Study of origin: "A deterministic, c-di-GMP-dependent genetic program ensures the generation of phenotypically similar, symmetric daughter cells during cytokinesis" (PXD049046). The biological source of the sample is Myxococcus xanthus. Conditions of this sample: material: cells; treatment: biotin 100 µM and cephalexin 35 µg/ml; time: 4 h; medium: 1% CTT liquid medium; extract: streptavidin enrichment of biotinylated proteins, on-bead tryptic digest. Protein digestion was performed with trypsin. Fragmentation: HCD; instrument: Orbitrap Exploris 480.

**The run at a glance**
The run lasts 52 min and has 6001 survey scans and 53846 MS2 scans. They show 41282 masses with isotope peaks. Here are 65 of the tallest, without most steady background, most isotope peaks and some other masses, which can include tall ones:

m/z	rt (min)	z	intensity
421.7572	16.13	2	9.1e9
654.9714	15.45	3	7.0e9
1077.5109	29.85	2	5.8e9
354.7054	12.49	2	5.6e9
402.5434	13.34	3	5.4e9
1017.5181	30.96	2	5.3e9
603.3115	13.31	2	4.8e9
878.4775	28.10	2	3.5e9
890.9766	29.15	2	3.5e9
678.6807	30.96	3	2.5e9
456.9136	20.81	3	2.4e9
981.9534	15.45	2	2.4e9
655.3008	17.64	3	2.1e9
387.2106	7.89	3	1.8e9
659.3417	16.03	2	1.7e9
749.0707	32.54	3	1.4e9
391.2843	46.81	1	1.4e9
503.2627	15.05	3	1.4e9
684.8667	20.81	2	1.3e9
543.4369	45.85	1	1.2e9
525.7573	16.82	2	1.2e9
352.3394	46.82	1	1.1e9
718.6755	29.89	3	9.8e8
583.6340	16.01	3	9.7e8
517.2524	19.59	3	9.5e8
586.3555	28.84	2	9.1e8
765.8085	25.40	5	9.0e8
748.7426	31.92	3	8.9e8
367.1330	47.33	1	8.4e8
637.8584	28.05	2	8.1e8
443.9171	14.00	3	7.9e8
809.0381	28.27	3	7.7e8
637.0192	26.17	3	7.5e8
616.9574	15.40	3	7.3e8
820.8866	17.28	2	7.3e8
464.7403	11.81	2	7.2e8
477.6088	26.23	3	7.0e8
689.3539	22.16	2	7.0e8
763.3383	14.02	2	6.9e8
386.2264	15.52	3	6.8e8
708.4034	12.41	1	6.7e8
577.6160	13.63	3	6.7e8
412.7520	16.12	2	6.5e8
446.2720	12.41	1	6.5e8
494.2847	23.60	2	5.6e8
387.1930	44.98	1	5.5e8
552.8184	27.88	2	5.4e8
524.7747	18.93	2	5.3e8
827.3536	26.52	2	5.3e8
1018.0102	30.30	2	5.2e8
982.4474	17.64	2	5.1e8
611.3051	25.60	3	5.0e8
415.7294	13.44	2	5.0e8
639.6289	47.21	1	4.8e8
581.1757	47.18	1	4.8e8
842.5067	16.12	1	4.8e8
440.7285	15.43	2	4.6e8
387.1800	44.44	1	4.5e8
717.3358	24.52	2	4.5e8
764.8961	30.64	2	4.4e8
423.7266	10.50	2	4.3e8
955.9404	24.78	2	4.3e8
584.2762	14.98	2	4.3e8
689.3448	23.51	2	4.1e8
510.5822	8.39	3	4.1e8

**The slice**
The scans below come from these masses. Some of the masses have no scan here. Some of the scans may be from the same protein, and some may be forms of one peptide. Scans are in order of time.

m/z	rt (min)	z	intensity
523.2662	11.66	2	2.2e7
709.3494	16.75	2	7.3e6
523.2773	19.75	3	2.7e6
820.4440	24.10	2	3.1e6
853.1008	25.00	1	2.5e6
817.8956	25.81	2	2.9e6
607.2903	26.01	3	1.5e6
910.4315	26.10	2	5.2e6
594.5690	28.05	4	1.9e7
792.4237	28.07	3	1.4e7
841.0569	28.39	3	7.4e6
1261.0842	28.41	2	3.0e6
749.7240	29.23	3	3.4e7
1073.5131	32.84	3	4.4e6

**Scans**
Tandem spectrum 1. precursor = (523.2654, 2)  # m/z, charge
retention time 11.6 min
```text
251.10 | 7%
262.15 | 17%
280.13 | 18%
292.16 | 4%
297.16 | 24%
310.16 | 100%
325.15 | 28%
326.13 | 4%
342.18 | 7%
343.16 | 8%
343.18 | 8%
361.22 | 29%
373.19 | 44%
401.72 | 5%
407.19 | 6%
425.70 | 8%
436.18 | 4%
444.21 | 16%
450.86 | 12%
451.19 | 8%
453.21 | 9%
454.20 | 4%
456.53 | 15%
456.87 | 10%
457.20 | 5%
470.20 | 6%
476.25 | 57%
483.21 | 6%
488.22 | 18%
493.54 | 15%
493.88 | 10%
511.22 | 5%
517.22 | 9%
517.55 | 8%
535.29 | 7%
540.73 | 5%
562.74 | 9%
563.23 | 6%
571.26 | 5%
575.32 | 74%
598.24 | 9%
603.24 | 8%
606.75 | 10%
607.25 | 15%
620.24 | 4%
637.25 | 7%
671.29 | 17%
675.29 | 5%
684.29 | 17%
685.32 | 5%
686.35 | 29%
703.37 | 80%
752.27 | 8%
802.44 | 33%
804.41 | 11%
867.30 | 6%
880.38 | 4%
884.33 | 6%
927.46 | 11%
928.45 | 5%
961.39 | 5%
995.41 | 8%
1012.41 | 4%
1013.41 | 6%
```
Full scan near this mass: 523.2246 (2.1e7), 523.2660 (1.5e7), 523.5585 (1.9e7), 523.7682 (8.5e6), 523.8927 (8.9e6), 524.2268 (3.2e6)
Call: ENVQVDVSR
Confidence in the match: 99%
Protein: Protein phosphatase 1 (pph1, Q9KIU5)
Matched peaks: y6 = 703.37 | y5 = 575.32 | y4 = 476.25 | y7 = 802.44 | y6-NH3 = 686.35 | y3 = 361.22 | b3-H2O = 325.15 | y2 = 262.15 | b4-H2O = 453.21 | b3 = 343.16 | int. NVQ = 342.18 | b6 = 685.32 | y7++ = 401.72 | b3-NH3 = 326.13 | b4-NH3 = 454.20

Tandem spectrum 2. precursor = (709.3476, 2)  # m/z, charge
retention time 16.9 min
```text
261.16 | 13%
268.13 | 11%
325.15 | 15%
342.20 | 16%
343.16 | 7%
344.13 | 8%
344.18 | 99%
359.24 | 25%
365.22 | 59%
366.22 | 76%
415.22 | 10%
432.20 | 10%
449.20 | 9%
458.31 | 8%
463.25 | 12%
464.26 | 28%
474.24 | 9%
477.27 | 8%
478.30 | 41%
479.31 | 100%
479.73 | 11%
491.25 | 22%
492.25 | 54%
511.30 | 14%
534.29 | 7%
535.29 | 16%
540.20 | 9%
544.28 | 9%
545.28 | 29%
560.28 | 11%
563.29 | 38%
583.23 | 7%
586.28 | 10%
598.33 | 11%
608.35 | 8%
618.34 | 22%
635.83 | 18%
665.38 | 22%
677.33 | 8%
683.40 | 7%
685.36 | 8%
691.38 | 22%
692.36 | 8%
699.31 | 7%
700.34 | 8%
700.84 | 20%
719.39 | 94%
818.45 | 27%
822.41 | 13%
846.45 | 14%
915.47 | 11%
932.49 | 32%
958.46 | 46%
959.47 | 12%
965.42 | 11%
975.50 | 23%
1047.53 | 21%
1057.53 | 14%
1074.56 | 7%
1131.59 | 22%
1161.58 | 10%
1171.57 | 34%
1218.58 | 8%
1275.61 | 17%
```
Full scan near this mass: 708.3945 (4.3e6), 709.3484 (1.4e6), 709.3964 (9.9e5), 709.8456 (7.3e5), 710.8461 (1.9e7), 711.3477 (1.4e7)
Call: AAGGNDNVTC[Carbamidomethyl]VLAR
Confidence in the match: 99%
Protein: Protein phosphatase 1 (pph1, Q9KIU5)
Matched peaks: y6 = 719.39 | y8 = 932.49 | y7 = 818.45 | y3 = 359.24 | y5 = 618.34 | y9 = 1047.53 | precursor-NH3++ = 700.84 | y12 = 1275.61 | y8-NH3 = 915.47 | y10 = 1161.58 | y11 = 1218.58 | precursor-H2O++ = 700.34 | y4 = 458.31 | b8 = 699.31

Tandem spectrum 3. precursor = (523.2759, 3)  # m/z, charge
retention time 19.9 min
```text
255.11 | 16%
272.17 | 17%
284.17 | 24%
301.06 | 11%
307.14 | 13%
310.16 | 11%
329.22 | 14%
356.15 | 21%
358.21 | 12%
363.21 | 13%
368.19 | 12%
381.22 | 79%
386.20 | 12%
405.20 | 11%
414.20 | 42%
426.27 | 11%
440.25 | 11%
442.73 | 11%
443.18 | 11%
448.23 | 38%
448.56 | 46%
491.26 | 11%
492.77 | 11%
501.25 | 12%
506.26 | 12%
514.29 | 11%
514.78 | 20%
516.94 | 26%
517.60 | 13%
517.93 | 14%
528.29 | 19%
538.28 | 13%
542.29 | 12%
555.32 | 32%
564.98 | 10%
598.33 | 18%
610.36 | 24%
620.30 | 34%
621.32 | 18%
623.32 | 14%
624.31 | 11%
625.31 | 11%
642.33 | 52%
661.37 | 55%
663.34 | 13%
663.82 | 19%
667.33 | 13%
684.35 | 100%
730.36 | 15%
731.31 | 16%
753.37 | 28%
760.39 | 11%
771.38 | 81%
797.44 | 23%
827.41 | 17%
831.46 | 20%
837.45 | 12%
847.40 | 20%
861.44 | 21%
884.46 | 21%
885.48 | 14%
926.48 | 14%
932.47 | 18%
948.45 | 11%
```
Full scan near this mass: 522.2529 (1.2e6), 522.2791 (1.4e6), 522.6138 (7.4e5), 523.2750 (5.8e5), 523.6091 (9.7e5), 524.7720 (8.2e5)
Call: KLSPEEIENFPHK
Confidence in the match: 99%
Protein: Protein phosphatase 1 (pph1, Q9KIU5)
Matched peaks: b6 = 684.35 | y6 = 771.38 | y3 = 381.22 | y5 = 642.33 | y10++ = 620.30 | b5 = 555.32 | y6-H2O = 753.37 | y2 = 284.17 | b7 = 797.44 | int. PEE = 356.15 | y7 = 884.46 | y11++ = 663.82 | y4 = 528.29 | b8 = 926.48 | precursor-NH3+++ iso1 = 517.93 | b3 = 329.22 | b6-NH3 = 667.33 | y3-H2O = 363.21 | b5-NH3 = 538.28 | precursor-NH3+++ = 517.60 | y6++ = 386.20 | b4 = 426.27 | y7++ = 442.73 | y5-NH3 = 625.31 | int. SPEE = 443.18

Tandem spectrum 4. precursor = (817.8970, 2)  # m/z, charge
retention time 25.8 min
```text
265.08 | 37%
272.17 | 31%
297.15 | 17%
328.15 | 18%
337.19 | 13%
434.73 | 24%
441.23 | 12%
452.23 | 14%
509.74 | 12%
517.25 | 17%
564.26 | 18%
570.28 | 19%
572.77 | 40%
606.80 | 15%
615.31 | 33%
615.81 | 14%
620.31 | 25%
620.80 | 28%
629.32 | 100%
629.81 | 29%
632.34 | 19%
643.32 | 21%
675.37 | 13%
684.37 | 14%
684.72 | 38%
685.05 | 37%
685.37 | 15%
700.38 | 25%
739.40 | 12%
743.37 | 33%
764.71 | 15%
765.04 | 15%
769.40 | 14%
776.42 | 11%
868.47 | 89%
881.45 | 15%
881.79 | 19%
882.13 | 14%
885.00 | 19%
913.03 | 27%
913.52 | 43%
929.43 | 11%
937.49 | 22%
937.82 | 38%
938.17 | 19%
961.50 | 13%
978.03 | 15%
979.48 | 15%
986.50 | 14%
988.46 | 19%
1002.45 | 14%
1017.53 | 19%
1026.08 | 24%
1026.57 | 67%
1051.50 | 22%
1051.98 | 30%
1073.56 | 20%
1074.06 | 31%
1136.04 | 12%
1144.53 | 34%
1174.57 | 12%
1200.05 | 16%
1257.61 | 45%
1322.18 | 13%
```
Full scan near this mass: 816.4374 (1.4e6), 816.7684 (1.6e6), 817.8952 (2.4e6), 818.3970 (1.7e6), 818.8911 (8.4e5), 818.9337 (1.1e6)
Call: TPELEKAC[Carbamidomethyl]SQLIDM
Confidence in the match: 90%
Protein: Protein phosphatase 1 (pph1, Q9KIU5)
Matched peaks: b11 = 1257.61 | b10++ = 572.77 | y2 = 265.08 | b10 = 1144.53 | b13++ = 743.37 | b11-NH3++ = 620.80 | b11-H2O++ = 620.31 | b5 = 570.28 | b10-NH3++ = 564.26 | b3 = 328.15 | b4 = 441.23 | b8 = 929.43

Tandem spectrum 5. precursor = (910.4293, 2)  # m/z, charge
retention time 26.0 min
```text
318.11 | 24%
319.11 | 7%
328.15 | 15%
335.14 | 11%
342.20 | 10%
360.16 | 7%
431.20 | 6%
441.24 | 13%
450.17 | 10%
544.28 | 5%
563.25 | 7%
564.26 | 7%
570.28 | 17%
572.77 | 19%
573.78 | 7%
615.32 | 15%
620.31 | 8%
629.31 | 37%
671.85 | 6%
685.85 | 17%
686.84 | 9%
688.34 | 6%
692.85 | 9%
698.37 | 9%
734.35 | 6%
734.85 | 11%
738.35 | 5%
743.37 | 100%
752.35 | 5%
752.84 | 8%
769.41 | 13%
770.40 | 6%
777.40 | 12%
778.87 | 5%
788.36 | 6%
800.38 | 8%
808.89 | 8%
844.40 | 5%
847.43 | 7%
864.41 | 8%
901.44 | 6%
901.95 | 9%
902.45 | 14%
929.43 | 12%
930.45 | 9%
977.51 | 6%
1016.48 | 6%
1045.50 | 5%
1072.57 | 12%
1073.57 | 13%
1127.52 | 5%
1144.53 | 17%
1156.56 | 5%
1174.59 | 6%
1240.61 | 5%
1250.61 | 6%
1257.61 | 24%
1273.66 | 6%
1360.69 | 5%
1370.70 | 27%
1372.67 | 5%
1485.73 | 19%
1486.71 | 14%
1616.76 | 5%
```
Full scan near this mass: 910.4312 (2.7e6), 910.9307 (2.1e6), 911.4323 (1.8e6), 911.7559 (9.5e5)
Compared with scan 4, this peptide measures about 185.06 Da heavier. The peaks in common include scan 4's b3, b4, b5, b8, b10, b10++, b11 and b13++.
Call: TPELEKAC[Carbamidomethyl]SQLIDMAN
Confidence in the match: 99%
Protein: Protein phosphatase 1 (pph1, Q9KIU5)
Matched peaks: b13++ = 743.37 | b11++ = 629.31 | b12 = 1370.70 | b11 = 1257.61 | y3-NH3 = 318.11 | b13 = 1485.73 | b10++ = 572.77 | b12++ = 685.85 | b10 = 1144.53 | b5 = 570.28 | b3 = 328.15 | b7 = 769.41 | b4 = 441.24 | b8 = 929.43 | b13-NH3++ = 734.85 | y3 = 335.14 | int. LID = 342.20 | y4 = 450.17 | b6 = 698.37 | b11-H2O++ = 620.31 | b14++ = 808.89 | b14-NH3++ = 800.38 | int. IDM = 360.16 | b10-NH3++ = 564.26 | y5 = 563.25 | b9 = 1016.48 | int. IDMA = 431.20 | b13-H2O++ = 734.35 | precursor-H2O++ = 901.44 | b15++ = 844.40 | b14 = 1616.76 | y13-NH3++ = 738.35

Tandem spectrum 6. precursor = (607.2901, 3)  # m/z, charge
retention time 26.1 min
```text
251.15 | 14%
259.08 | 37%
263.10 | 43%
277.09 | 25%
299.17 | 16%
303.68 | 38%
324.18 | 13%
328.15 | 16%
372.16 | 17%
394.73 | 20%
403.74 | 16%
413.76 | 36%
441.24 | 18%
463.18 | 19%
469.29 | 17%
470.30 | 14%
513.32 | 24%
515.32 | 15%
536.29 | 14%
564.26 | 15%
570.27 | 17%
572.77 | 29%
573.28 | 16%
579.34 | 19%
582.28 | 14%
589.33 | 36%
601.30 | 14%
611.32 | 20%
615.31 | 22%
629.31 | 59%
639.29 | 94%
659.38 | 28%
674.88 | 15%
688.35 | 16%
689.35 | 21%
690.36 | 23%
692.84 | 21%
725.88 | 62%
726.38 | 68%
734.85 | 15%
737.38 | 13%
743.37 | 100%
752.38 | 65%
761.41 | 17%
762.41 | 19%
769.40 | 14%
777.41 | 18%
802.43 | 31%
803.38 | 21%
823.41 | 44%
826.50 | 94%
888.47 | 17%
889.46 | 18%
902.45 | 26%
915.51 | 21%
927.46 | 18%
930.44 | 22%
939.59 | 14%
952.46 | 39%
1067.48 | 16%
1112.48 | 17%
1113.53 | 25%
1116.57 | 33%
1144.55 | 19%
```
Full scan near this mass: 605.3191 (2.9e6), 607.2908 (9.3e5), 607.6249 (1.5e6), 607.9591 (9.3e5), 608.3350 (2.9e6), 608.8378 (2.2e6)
Same neutral mass as scan 5, at another charge and at about the same time. Recurring here: scan 5's b3, b4, b5, b7, b10, b10++, b11++ and b13++.
Call: TPELEKAC[Carbamidomethyl]SQLIDMAN
Confidence in the match: 70%
Protein: Protein phosphatase 1 (pph1, Q9KIU5), if the peptide is right
Matched peaks: b13++ = 743.37 | b7-NH3 = 752.38 | b11++ = 629.31 | b10++ = 572.77 | b10 = 1144.55 | b4 = 441.24 | b5 = 570.27 | b3 = 328.15 | b13-NH3++ = 734.85 | b10-NH3++ = 564.26 | b7 = 769.40 | precursor-H2O+++ = 601.30

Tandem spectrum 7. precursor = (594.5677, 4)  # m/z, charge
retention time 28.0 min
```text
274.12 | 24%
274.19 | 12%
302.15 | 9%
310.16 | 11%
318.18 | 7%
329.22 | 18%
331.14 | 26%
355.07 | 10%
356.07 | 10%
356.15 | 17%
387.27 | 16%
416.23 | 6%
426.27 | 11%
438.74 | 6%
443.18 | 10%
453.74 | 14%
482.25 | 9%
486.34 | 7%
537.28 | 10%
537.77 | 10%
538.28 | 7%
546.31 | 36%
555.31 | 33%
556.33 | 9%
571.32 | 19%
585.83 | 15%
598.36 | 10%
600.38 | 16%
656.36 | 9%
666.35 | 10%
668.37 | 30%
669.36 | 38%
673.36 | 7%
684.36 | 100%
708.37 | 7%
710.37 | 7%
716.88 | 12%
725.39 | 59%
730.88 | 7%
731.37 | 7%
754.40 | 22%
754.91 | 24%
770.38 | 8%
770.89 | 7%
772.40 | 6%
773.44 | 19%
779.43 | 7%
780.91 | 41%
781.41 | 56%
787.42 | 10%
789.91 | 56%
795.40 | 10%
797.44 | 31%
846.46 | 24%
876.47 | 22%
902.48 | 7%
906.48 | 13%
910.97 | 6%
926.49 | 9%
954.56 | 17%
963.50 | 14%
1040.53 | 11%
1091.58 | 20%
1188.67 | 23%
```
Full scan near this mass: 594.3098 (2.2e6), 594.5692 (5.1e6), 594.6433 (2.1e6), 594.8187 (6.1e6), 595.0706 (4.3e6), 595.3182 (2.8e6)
Relative to scan 3, the neutral mass is about 807.44 Da heavier. Shared peaks include scan 3's b3, b4, b5, b6, b7 and b8. Shifted by that mass, divided by the ion's charge: scan 3's y3 to 1188.67 (y8 here), y6++ to 789.91 (y11++ here), y7++ to 846.46 (y12++ here).
Call: KLSPEEIENFPHK[Biotin]NVIVR
Confidence in the match: 90%
Protein: Protein phosphatase 1 (pph1, Q9KIU5)
Matched peaks: b6 = 684.36 | y10++ = 725.39 | y11++ = 789.91 | y11-NH3++ = 781.41 | y11-H2O++ = 780.91 | y7++ = 546.31 | b5 = 555.31 | b7 = 797.44 | y9++ = 668.37 | y12++ = 846.46 | y8 = 1188.67 | b3 = 329.22 | y6 = 954.56 | int. PEE = 356.15 | y3 = 387.27 | y5 = 600.38 | y2 = 274.19 | y10-NH3++ = 716.88 | b9 = 1040.53 | b4 = 426.27 | b6-H2O = 666.35 | int. SPEE = 443.18 | a6 = 656.36 | b8 = 926.49 | y4 = 486.34 | b7-H2O = 779.43 | y13++ = 910.97

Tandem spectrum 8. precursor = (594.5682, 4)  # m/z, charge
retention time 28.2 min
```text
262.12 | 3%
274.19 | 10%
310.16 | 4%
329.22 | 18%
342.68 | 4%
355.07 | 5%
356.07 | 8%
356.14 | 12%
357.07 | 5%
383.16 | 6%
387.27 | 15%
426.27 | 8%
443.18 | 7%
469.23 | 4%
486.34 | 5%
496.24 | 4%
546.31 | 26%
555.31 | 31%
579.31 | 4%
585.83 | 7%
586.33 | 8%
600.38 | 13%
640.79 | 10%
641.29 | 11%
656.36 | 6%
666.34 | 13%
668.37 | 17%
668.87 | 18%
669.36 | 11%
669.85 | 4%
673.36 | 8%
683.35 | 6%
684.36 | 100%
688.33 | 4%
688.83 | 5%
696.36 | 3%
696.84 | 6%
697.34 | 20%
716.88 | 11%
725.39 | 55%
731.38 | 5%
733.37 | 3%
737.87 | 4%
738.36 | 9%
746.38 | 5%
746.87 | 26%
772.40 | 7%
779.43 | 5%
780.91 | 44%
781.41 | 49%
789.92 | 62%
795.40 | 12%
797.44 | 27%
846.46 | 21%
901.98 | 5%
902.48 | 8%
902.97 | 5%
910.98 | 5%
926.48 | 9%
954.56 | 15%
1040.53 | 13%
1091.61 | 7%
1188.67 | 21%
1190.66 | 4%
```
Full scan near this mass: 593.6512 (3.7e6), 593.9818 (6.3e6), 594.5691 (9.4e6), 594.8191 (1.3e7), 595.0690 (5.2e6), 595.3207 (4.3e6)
Same precursor as scan 7 and at about the same time. The peaks in common include that scan's y6, y7++, y8, y9++, y10++, y11++, y12++ and y13++.
Call: KLSPEEIENFPHK[Biotin]NVIVR
Confidence in the match: 90%
Protein: Protein phosphatase 1 (pph1, Q9KIU5)
Matched peaks: b6 = 684.36 | y11++ = 789.92 | y10++ = 725.39 | y11-NH3++ = 781.41 | y11-H2O++ = 780.91 | b5 = 555.31 | b7 = 797.44 | y7++ = 546.31 | y12++ = 846.46 | y8 = 1188.67 | y9++ iso1 = 668.87 | b3 = 329.22 | y9++ = 668.37 | y6 = 954.56 | y3 = 387.27 | b9 = 1040.53 | y5 = 600.38 | b6-H2O = 666.34 | int. PEE = 356.14 | y10-NH3++ = 716.88 | y2 = 274.19 | b8 = 926.48 | y8-NH3++ = 586.33 | b4 = 426.27 | y13-H2O++ iso1 = 902.48 | y7 = 1091.61 | int. SPEE = 443.18 | a6 = 656.36 | b7-H2O = 779.43 | y4 = 486.34 | y13++ = 910.98 | y13-H2O++ = 901.98 | int. PEEI = 469.23 | b6++ = 342.68 | int. NF = 262.12

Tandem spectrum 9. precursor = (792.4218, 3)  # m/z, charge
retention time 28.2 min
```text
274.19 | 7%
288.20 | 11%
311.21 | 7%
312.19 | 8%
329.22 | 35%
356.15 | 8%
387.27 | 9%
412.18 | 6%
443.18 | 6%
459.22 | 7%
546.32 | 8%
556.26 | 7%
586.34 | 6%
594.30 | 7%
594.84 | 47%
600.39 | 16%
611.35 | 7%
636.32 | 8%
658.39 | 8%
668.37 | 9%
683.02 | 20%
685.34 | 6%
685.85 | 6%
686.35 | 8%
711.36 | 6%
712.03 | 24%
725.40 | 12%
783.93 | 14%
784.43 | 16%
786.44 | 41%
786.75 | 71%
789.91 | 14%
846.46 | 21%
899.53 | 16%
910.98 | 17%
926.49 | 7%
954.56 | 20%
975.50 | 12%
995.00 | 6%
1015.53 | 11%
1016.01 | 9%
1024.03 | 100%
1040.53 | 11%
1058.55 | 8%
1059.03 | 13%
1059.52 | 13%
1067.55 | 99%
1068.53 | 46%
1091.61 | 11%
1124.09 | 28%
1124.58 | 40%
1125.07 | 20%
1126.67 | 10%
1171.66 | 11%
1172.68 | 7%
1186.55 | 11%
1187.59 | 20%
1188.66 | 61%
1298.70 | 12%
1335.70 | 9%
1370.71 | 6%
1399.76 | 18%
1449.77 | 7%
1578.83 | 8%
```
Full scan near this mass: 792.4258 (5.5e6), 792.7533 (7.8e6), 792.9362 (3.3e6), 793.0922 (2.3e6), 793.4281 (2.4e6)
The same neutral mass as scan 8, at another charge and at about the same time. The peaks in common include that scan's y7, y7++, y8, y9++, y10++, y11++, y12++ and y13++.
Call: KLSPEEIENFPHK[Biotin]NVIVR
Confidence in the match: 90%
Protein: Protein phosphatase 1 (pph1, Q9KIU5)
Matched peaks: y15++ = 1024.03 | y16++ = 1067.55 | precursor-NH3+++ = 786.75 | y8 = 1188.66 | y8++ = 594.84 | b3 = 329.22 | y17++ = 1124.09 | y16+++ = 712.03 | y12++ = 846.46 | b10 = 1187.59 | y6 = 954.56 | y15+++ = 683.02 | y13++ = 910.98 | y5 = 600.39 | y11++ = 789.91 | y16-NH3++ = 1059.03 | y10++ = 725.40 | y14++ = 975.50 | y8-NH3 = 1171.66 | y7 = 1091.61 | b9 = 1040.53 | y3 = 387.27 | y9++ = 668.37 | y16-H2O++ = 1058.55 | int. PEE = 356.15 | b3-NH3 = 312.19 | y11 = 1578.83 | y7++ = 546.32 | b10++ = 594.30 | b8 = 926.49 | b3-H2O = 311.21 | y2 = 274.19 | y10 = 1449.77 | b12++ = 711.36 | b15++ = 995.00 | int. SPEE = 443.18

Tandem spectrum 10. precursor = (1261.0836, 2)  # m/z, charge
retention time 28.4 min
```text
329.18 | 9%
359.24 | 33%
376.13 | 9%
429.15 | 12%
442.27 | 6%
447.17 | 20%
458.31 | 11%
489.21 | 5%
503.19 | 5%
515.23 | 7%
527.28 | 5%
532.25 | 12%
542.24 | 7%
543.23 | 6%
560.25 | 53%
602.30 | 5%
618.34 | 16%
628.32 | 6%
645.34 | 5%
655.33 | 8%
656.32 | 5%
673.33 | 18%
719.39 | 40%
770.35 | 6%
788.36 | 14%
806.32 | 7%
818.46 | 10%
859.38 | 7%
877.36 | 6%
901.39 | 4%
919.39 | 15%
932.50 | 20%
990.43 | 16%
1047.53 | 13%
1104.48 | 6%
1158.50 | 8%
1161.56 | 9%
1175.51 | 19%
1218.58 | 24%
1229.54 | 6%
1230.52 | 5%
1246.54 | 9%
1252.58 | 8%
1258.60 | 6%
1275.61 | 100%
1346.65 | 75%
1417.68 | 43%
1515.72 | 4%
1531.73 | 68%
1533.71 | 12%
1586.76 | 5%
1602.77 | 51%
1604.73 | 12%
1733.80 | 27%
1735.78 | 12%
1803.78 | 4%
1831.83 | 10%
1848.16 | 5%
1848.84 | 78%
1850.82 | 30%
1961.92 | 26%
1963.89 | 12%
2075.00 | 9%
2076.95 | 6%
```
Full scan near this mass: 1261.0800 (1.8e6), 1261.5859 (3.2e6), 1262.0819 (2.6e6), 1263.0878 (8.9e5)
Relative to scan 2, the neutral mass is about 1103.47 Da heavier. Recurring here: scan 2's y5, y6, y7, y8, y9, y10, y11 and y12.
Call: AC[Carbamidomethyl]SQLIDMANAAGGNDNVTC[Carbamidomethyl]VLAR
Confidence in the match: 99%
Protein: Protein phosphatase 1 (pph1, Q9KIU5)
Matched peaks: y12 = 1275.61 | y18 = 1848.84 | y13 = 1346.65 | y15 = 1531.73 | b5 = 560.25 | y16 = 1602.77 | y14 = 1417.68 | y6 = 719.39 | y3 = 359.24 | y17 = 1733.80 | y19 = 1961.92 | y11 = 1218.58 | y8 = 932.50 | b4 = 447.17 | b11 = 1175.51 | b6 = 673.33 | b9 = 990.43 | y5 = 618.34 | b8 = 919.39 | b7 = 788.36 | y9 = 1047.53 | a5 = 532.25 | b4-H2O = 429.15 | y4 = 458.31 | y18-NH3 = 1831.83 | y7 = 818.46 | b12 = 1246.54 | y20 = 2075.00 | int. SQL = 329.18 | int. C[Carbamidomethyl]SQ = 376.13 | y10 = 1161.56 | precursor-NH3++ = 1252.58 | b11-NH3 = 1158.50 | b6-H2O = 655.33 | b5-H2O = 542.24 | b10 = 1104.48 | b5-NH3 = 543.23 | y12-NH3 = 1258.60 | b7-H2O = 770.35 | int. SQLI = 442.27 | b12-NH3 = 1229.54 | a6 = 645.34 | int. C[Carbamidomethyl]SQL = 489.21 | b8-H2O = 901.39

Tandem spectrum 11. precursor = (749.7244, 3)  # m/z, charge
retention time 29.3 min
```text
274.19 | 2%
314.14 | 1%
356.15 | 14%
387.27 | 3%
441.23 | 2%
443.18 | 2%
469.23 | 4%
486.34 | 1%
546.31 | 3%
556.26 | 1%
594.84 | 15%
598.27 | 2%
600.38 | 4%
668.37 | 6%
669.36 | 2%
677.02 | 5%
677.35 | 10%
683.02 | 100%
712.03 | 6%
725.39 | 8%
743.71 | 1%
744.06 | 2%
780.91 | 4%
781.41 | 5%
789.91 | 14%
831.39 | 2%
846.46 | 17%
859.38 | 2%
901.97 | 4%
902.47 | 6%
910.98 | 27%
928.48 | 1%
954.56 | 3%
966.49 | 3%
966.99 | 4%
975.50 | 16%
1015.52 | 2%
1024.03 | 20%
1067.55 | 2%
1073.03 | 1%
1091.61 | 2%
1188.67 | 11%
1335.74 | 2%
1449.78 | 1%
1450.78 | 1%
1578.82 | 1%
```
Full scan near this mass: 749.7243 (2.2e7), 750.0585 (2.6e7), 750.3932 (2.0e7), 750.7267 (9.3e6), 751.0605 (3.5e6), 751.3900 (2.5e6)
Compared with scan 7, the neutral mass is about 128.09 Da lighter. Recurring here: that scan's y6, y7++, y8, y9++, y10++, y11++, y12++ and y13++. Shifted by that mass: scan 7's b6 to 556.26 (b5 here).
Call: LSPEEIENFPHK[Biotin]NVIVR
Confidence in the match: 90%
Protein: Protein phosphatase 1 (pph1, Q9KIU5)
Matched peaks: y15+++ = 683.02 | y13++ = 910.98 | y15++ = 1024.03 | y12++ = 846.46 | y14++ = 975.50 | y8++ = 594.84 | y11++ = 789.91 | int. PEE = 356.15 | y8 = 1188.67 | y10++ = 725.39 | y13-NH3++ = 902.47 | y16+++ = 712.03 | y9++ = 668.37 | y11-NH3++ = 781.41 | int. PEEI = 469.23 | y5 = 600.38 | y11-H2O++ = 780.91 | y14-NH3++ = 966.99 | y13-H2O++ = 901.97 | y6 = 954.56 | y7++ = 546.31 | y3 = 387.27 | y14-H2O++ = 966.49 | y16++ = 1067.55 | y15-NH3++ = 1015.52 | int. PEEIE = 598.27 | y7 = 1091.61 | y2 = 274.19 | int. SPEE = 443.18 | y9 = 1335.74 | b5 = 556.26 | int. SPE = 314.14 | precursor-H2O+++ = 743.71 | y4 = 486.34 | y10 iso1 = 1450.78 | y11 = 1578.82 | y10 = 1449.78

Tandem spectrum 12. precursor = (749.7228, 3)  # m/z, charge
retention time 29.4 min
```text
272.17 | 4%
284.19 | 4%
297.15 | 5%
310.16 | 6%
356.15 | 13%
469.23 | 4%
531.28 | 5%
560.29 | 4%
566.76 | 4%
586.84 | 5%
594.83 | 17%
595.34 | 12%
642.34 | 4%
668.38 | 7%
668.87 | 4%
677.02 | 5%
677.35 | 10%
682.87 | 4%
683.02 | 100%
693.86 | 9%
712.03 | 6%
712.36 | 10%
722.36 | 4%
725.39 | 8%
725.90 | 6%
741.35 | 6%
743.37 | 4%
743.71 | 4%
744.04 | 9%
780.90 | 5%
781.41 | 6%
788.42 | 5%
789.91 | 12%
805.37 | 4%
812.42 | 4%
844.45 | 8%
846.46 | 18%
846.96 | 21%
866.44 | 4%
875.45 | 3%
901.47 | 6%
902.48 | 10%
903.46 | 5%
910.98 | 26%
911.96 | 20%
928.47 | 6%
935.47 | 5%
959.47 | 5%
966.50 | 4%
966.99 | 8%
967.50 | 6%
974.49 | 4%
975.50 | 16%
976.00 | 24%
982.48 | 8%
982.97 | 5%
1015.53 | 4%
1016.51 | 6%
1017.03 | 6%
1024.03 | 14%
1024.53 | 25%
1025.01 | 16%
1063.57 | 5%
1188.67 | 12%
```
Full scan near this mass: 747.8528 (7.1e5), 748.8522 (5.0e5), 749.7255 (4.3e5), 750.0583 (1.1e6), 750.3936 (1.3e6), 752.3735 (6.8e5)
Same precursor as scan 11 and at about the same time. Recurring here: that scan's y10++, y11++, y12++, y13++, y14++, y15++, y15+++ and y16+++.
Call: LSPEEIENFPHK[Biotin]NVIVR
Confidence in the match: 70%
Protein: Protein phosphatase 1 (pph1, Q9KIU5), if the peptide is right
Matched peaks: y15+++ = 683.02 | y13++ = 910.98 | y15++ iso1 = 1024.53 | y14++ iso1 = 976.00 | y12++ iso1 = 846.96 | y12++ = 846.46 | y8++ = 594.83 | y14++ = 975.50 | y15++ = 1024.03 | int. PEE = 356.15 | y11++ = 789.91 | y8 = 1188.67 | y16+++ iso1 = 712.36 | y13-NH3++ = 902.48 | precursor-NH3+++ = 744.04 | y10++ = 725.39 | y14-NH3++ = 966.99 | y9++ = 668.38 | y11-NH3++ = 781.41 | y16+++ = 712.03 | y11-H2O++ = 780.90 | y14-H2O++ = 966.50 | int. PEEI = 469.23 | precursor-H2O+++ = 743.71

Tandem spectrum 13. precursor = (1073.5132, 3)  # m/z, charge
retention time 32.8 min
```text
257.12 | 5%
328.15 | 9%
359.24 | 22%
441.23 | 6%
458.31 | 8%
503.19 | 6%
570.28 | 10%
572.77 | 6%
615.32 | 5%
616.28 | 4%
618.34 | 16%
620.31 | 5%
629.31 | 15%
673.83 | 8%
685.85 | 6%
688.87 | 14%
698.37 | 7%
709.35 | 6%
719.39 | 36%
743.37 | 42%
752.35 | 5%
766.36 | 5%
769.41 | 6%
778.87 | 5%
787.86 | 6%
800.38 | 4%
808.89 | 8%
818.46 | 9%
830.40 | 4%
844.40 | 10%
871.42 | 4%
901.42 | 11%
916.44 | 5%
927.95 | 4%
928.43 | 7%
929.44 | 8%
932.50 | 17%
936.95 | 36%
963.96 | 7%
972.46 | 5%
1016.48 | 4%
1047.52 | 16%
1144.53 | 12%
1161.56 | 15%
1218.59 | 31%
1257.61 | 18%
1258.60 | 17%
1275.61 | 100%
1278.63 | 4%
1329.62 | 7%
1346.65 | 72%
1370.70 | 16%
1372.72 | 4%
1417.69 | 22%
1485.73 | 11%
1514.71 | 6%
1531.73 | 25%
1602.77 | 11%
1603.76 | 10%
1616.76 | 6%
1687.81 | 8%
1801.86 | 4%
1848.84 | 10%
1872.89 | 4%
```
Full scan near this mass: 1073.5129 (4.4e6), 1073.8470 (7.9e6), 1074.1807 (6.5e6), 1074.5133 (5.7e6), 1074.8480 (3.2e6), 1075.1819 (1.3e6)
Against scan 10, the neutral mass is about 697.37 Da heavier. Shared peaks include that scan's y10, y11, y12, y13, y14, y15, y16 and y18. Shifted by that mass: scan 10's b4 to 1144.53 (b10 here), b5 to 1257.61 (b11 here), b6 to 1370.70 (b12 here), b7 to 1485.73 (b13 here), b8 to 1616.76 (b14 here).
Call: TPELEKAC[Carbamidomethyl]SQLIDMANAAGGNDNVTC[Carbamidomethyl]VLAR
Confidence in the match: 99%
Protein: Protein phosphatase 1 (pph1, Q9KIU5)
Matched peaks: y12 = 1275.61 | y13 = 1346.65 | b13++ = 743.37 | b17++ = 936.95 | y6 = 719.39 | y11 = 1218.59 | y15 = 1531.73 | y14 = 1417.69 | y3 = 359.24 | b11 = 1257.61 | y8 = 932.50 | y5 = 618.34 | y9 = 1047.52 | b12 = 1370.70 | y10 = 1161.56 | b11++ = 629.31 | b10 = 1144.53 | b13 = 1485.73 | y16 = 1602.77 | b16++ = 901.42 | b5 = 570.28 | y18 = 1848.84 | b15++ = 844.40 | b3 = 328.15 | y7 = 818.46 | y4 = 458.31 | y13++ = 673.83 | b15 = 1687.81 | b8 = 929.44 | b14++ = 808.89 | b17-NH3++ = 928.43 | y13-NH3 = 1329.62 | b18-NH3++ = 963.96 | b6 = 698.37 | b7 = 769.41 | b10++ = 572.77 | b12++ = 685.85 | b14 = 1616.76 | b4 = 441.23 | y15-NH3 = 1514.71 | y14++ = 709.35 | b11-H2O++ = 620.31 | b18++ = 972.46 | int. ANA = 257.12 | y15++ = 766.36 | b16 = 1801.86 | b17-H2O++ = 927.95 | b17 = 1872.89 | b9 = 1016.48

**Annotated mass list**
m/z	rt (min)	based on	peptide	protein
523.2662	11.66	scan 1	ENVQVDVSR	pph1
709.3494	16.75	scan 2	AAGGNDNVTC[Carbamidomethyl]VLAR	pph1
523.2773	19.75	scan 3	KLSPEEIENFPHK	pph1
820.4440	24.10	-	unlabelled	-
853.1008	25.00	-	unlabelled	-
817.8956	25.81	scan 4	TPELEKAC[Carbamidomethyl]SQLIDM	pph1
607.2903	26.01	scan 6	TPELEKAC[Carbamidomethyl]SQLIDMAN (uncertain)	pph1, if the peptide is right
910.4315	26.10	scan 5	TPELEKAC[Carbamidomethyl]SQLIDMAN	pph1
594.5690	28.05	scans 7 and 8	KLSPEEIENFPHK[Biotin]NVIVR	pph1
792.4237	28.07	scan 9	KLSPEEIENFPHK[Biotin]NVIVR	pph1
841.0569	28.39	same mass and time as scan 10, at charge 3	AC[Carbamidomethyl]SQLIDMANAAGGNDNVTC[Carbamidomethyl]VLAR	pph1
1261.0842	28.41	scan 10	AC[Carbamidomethyl]SQLIDMANAAGGNDNVTC[Carbamidomethyl]VLAR	pph1
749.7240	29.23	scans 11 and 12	LSPEEIENFPHK[Biotin]NVIVR	pph1
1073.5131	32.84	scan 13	TPELEKAC[Carbamidomethyl]SQLIDMANAAGGNDNVTC[Carbamidomethyl]VLAR	pph1

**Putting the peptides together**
- Scans 1, 2, 3, 4, 5, 7, 8, 9, 10, 11 and 13: 9 peptides of Protein phosphatase 1 (pph1, Q9KIU5). These scans cover residues 158-175, 181-189 and 221-250 of its 254 residues. Scans 6 and 12 may belong here too.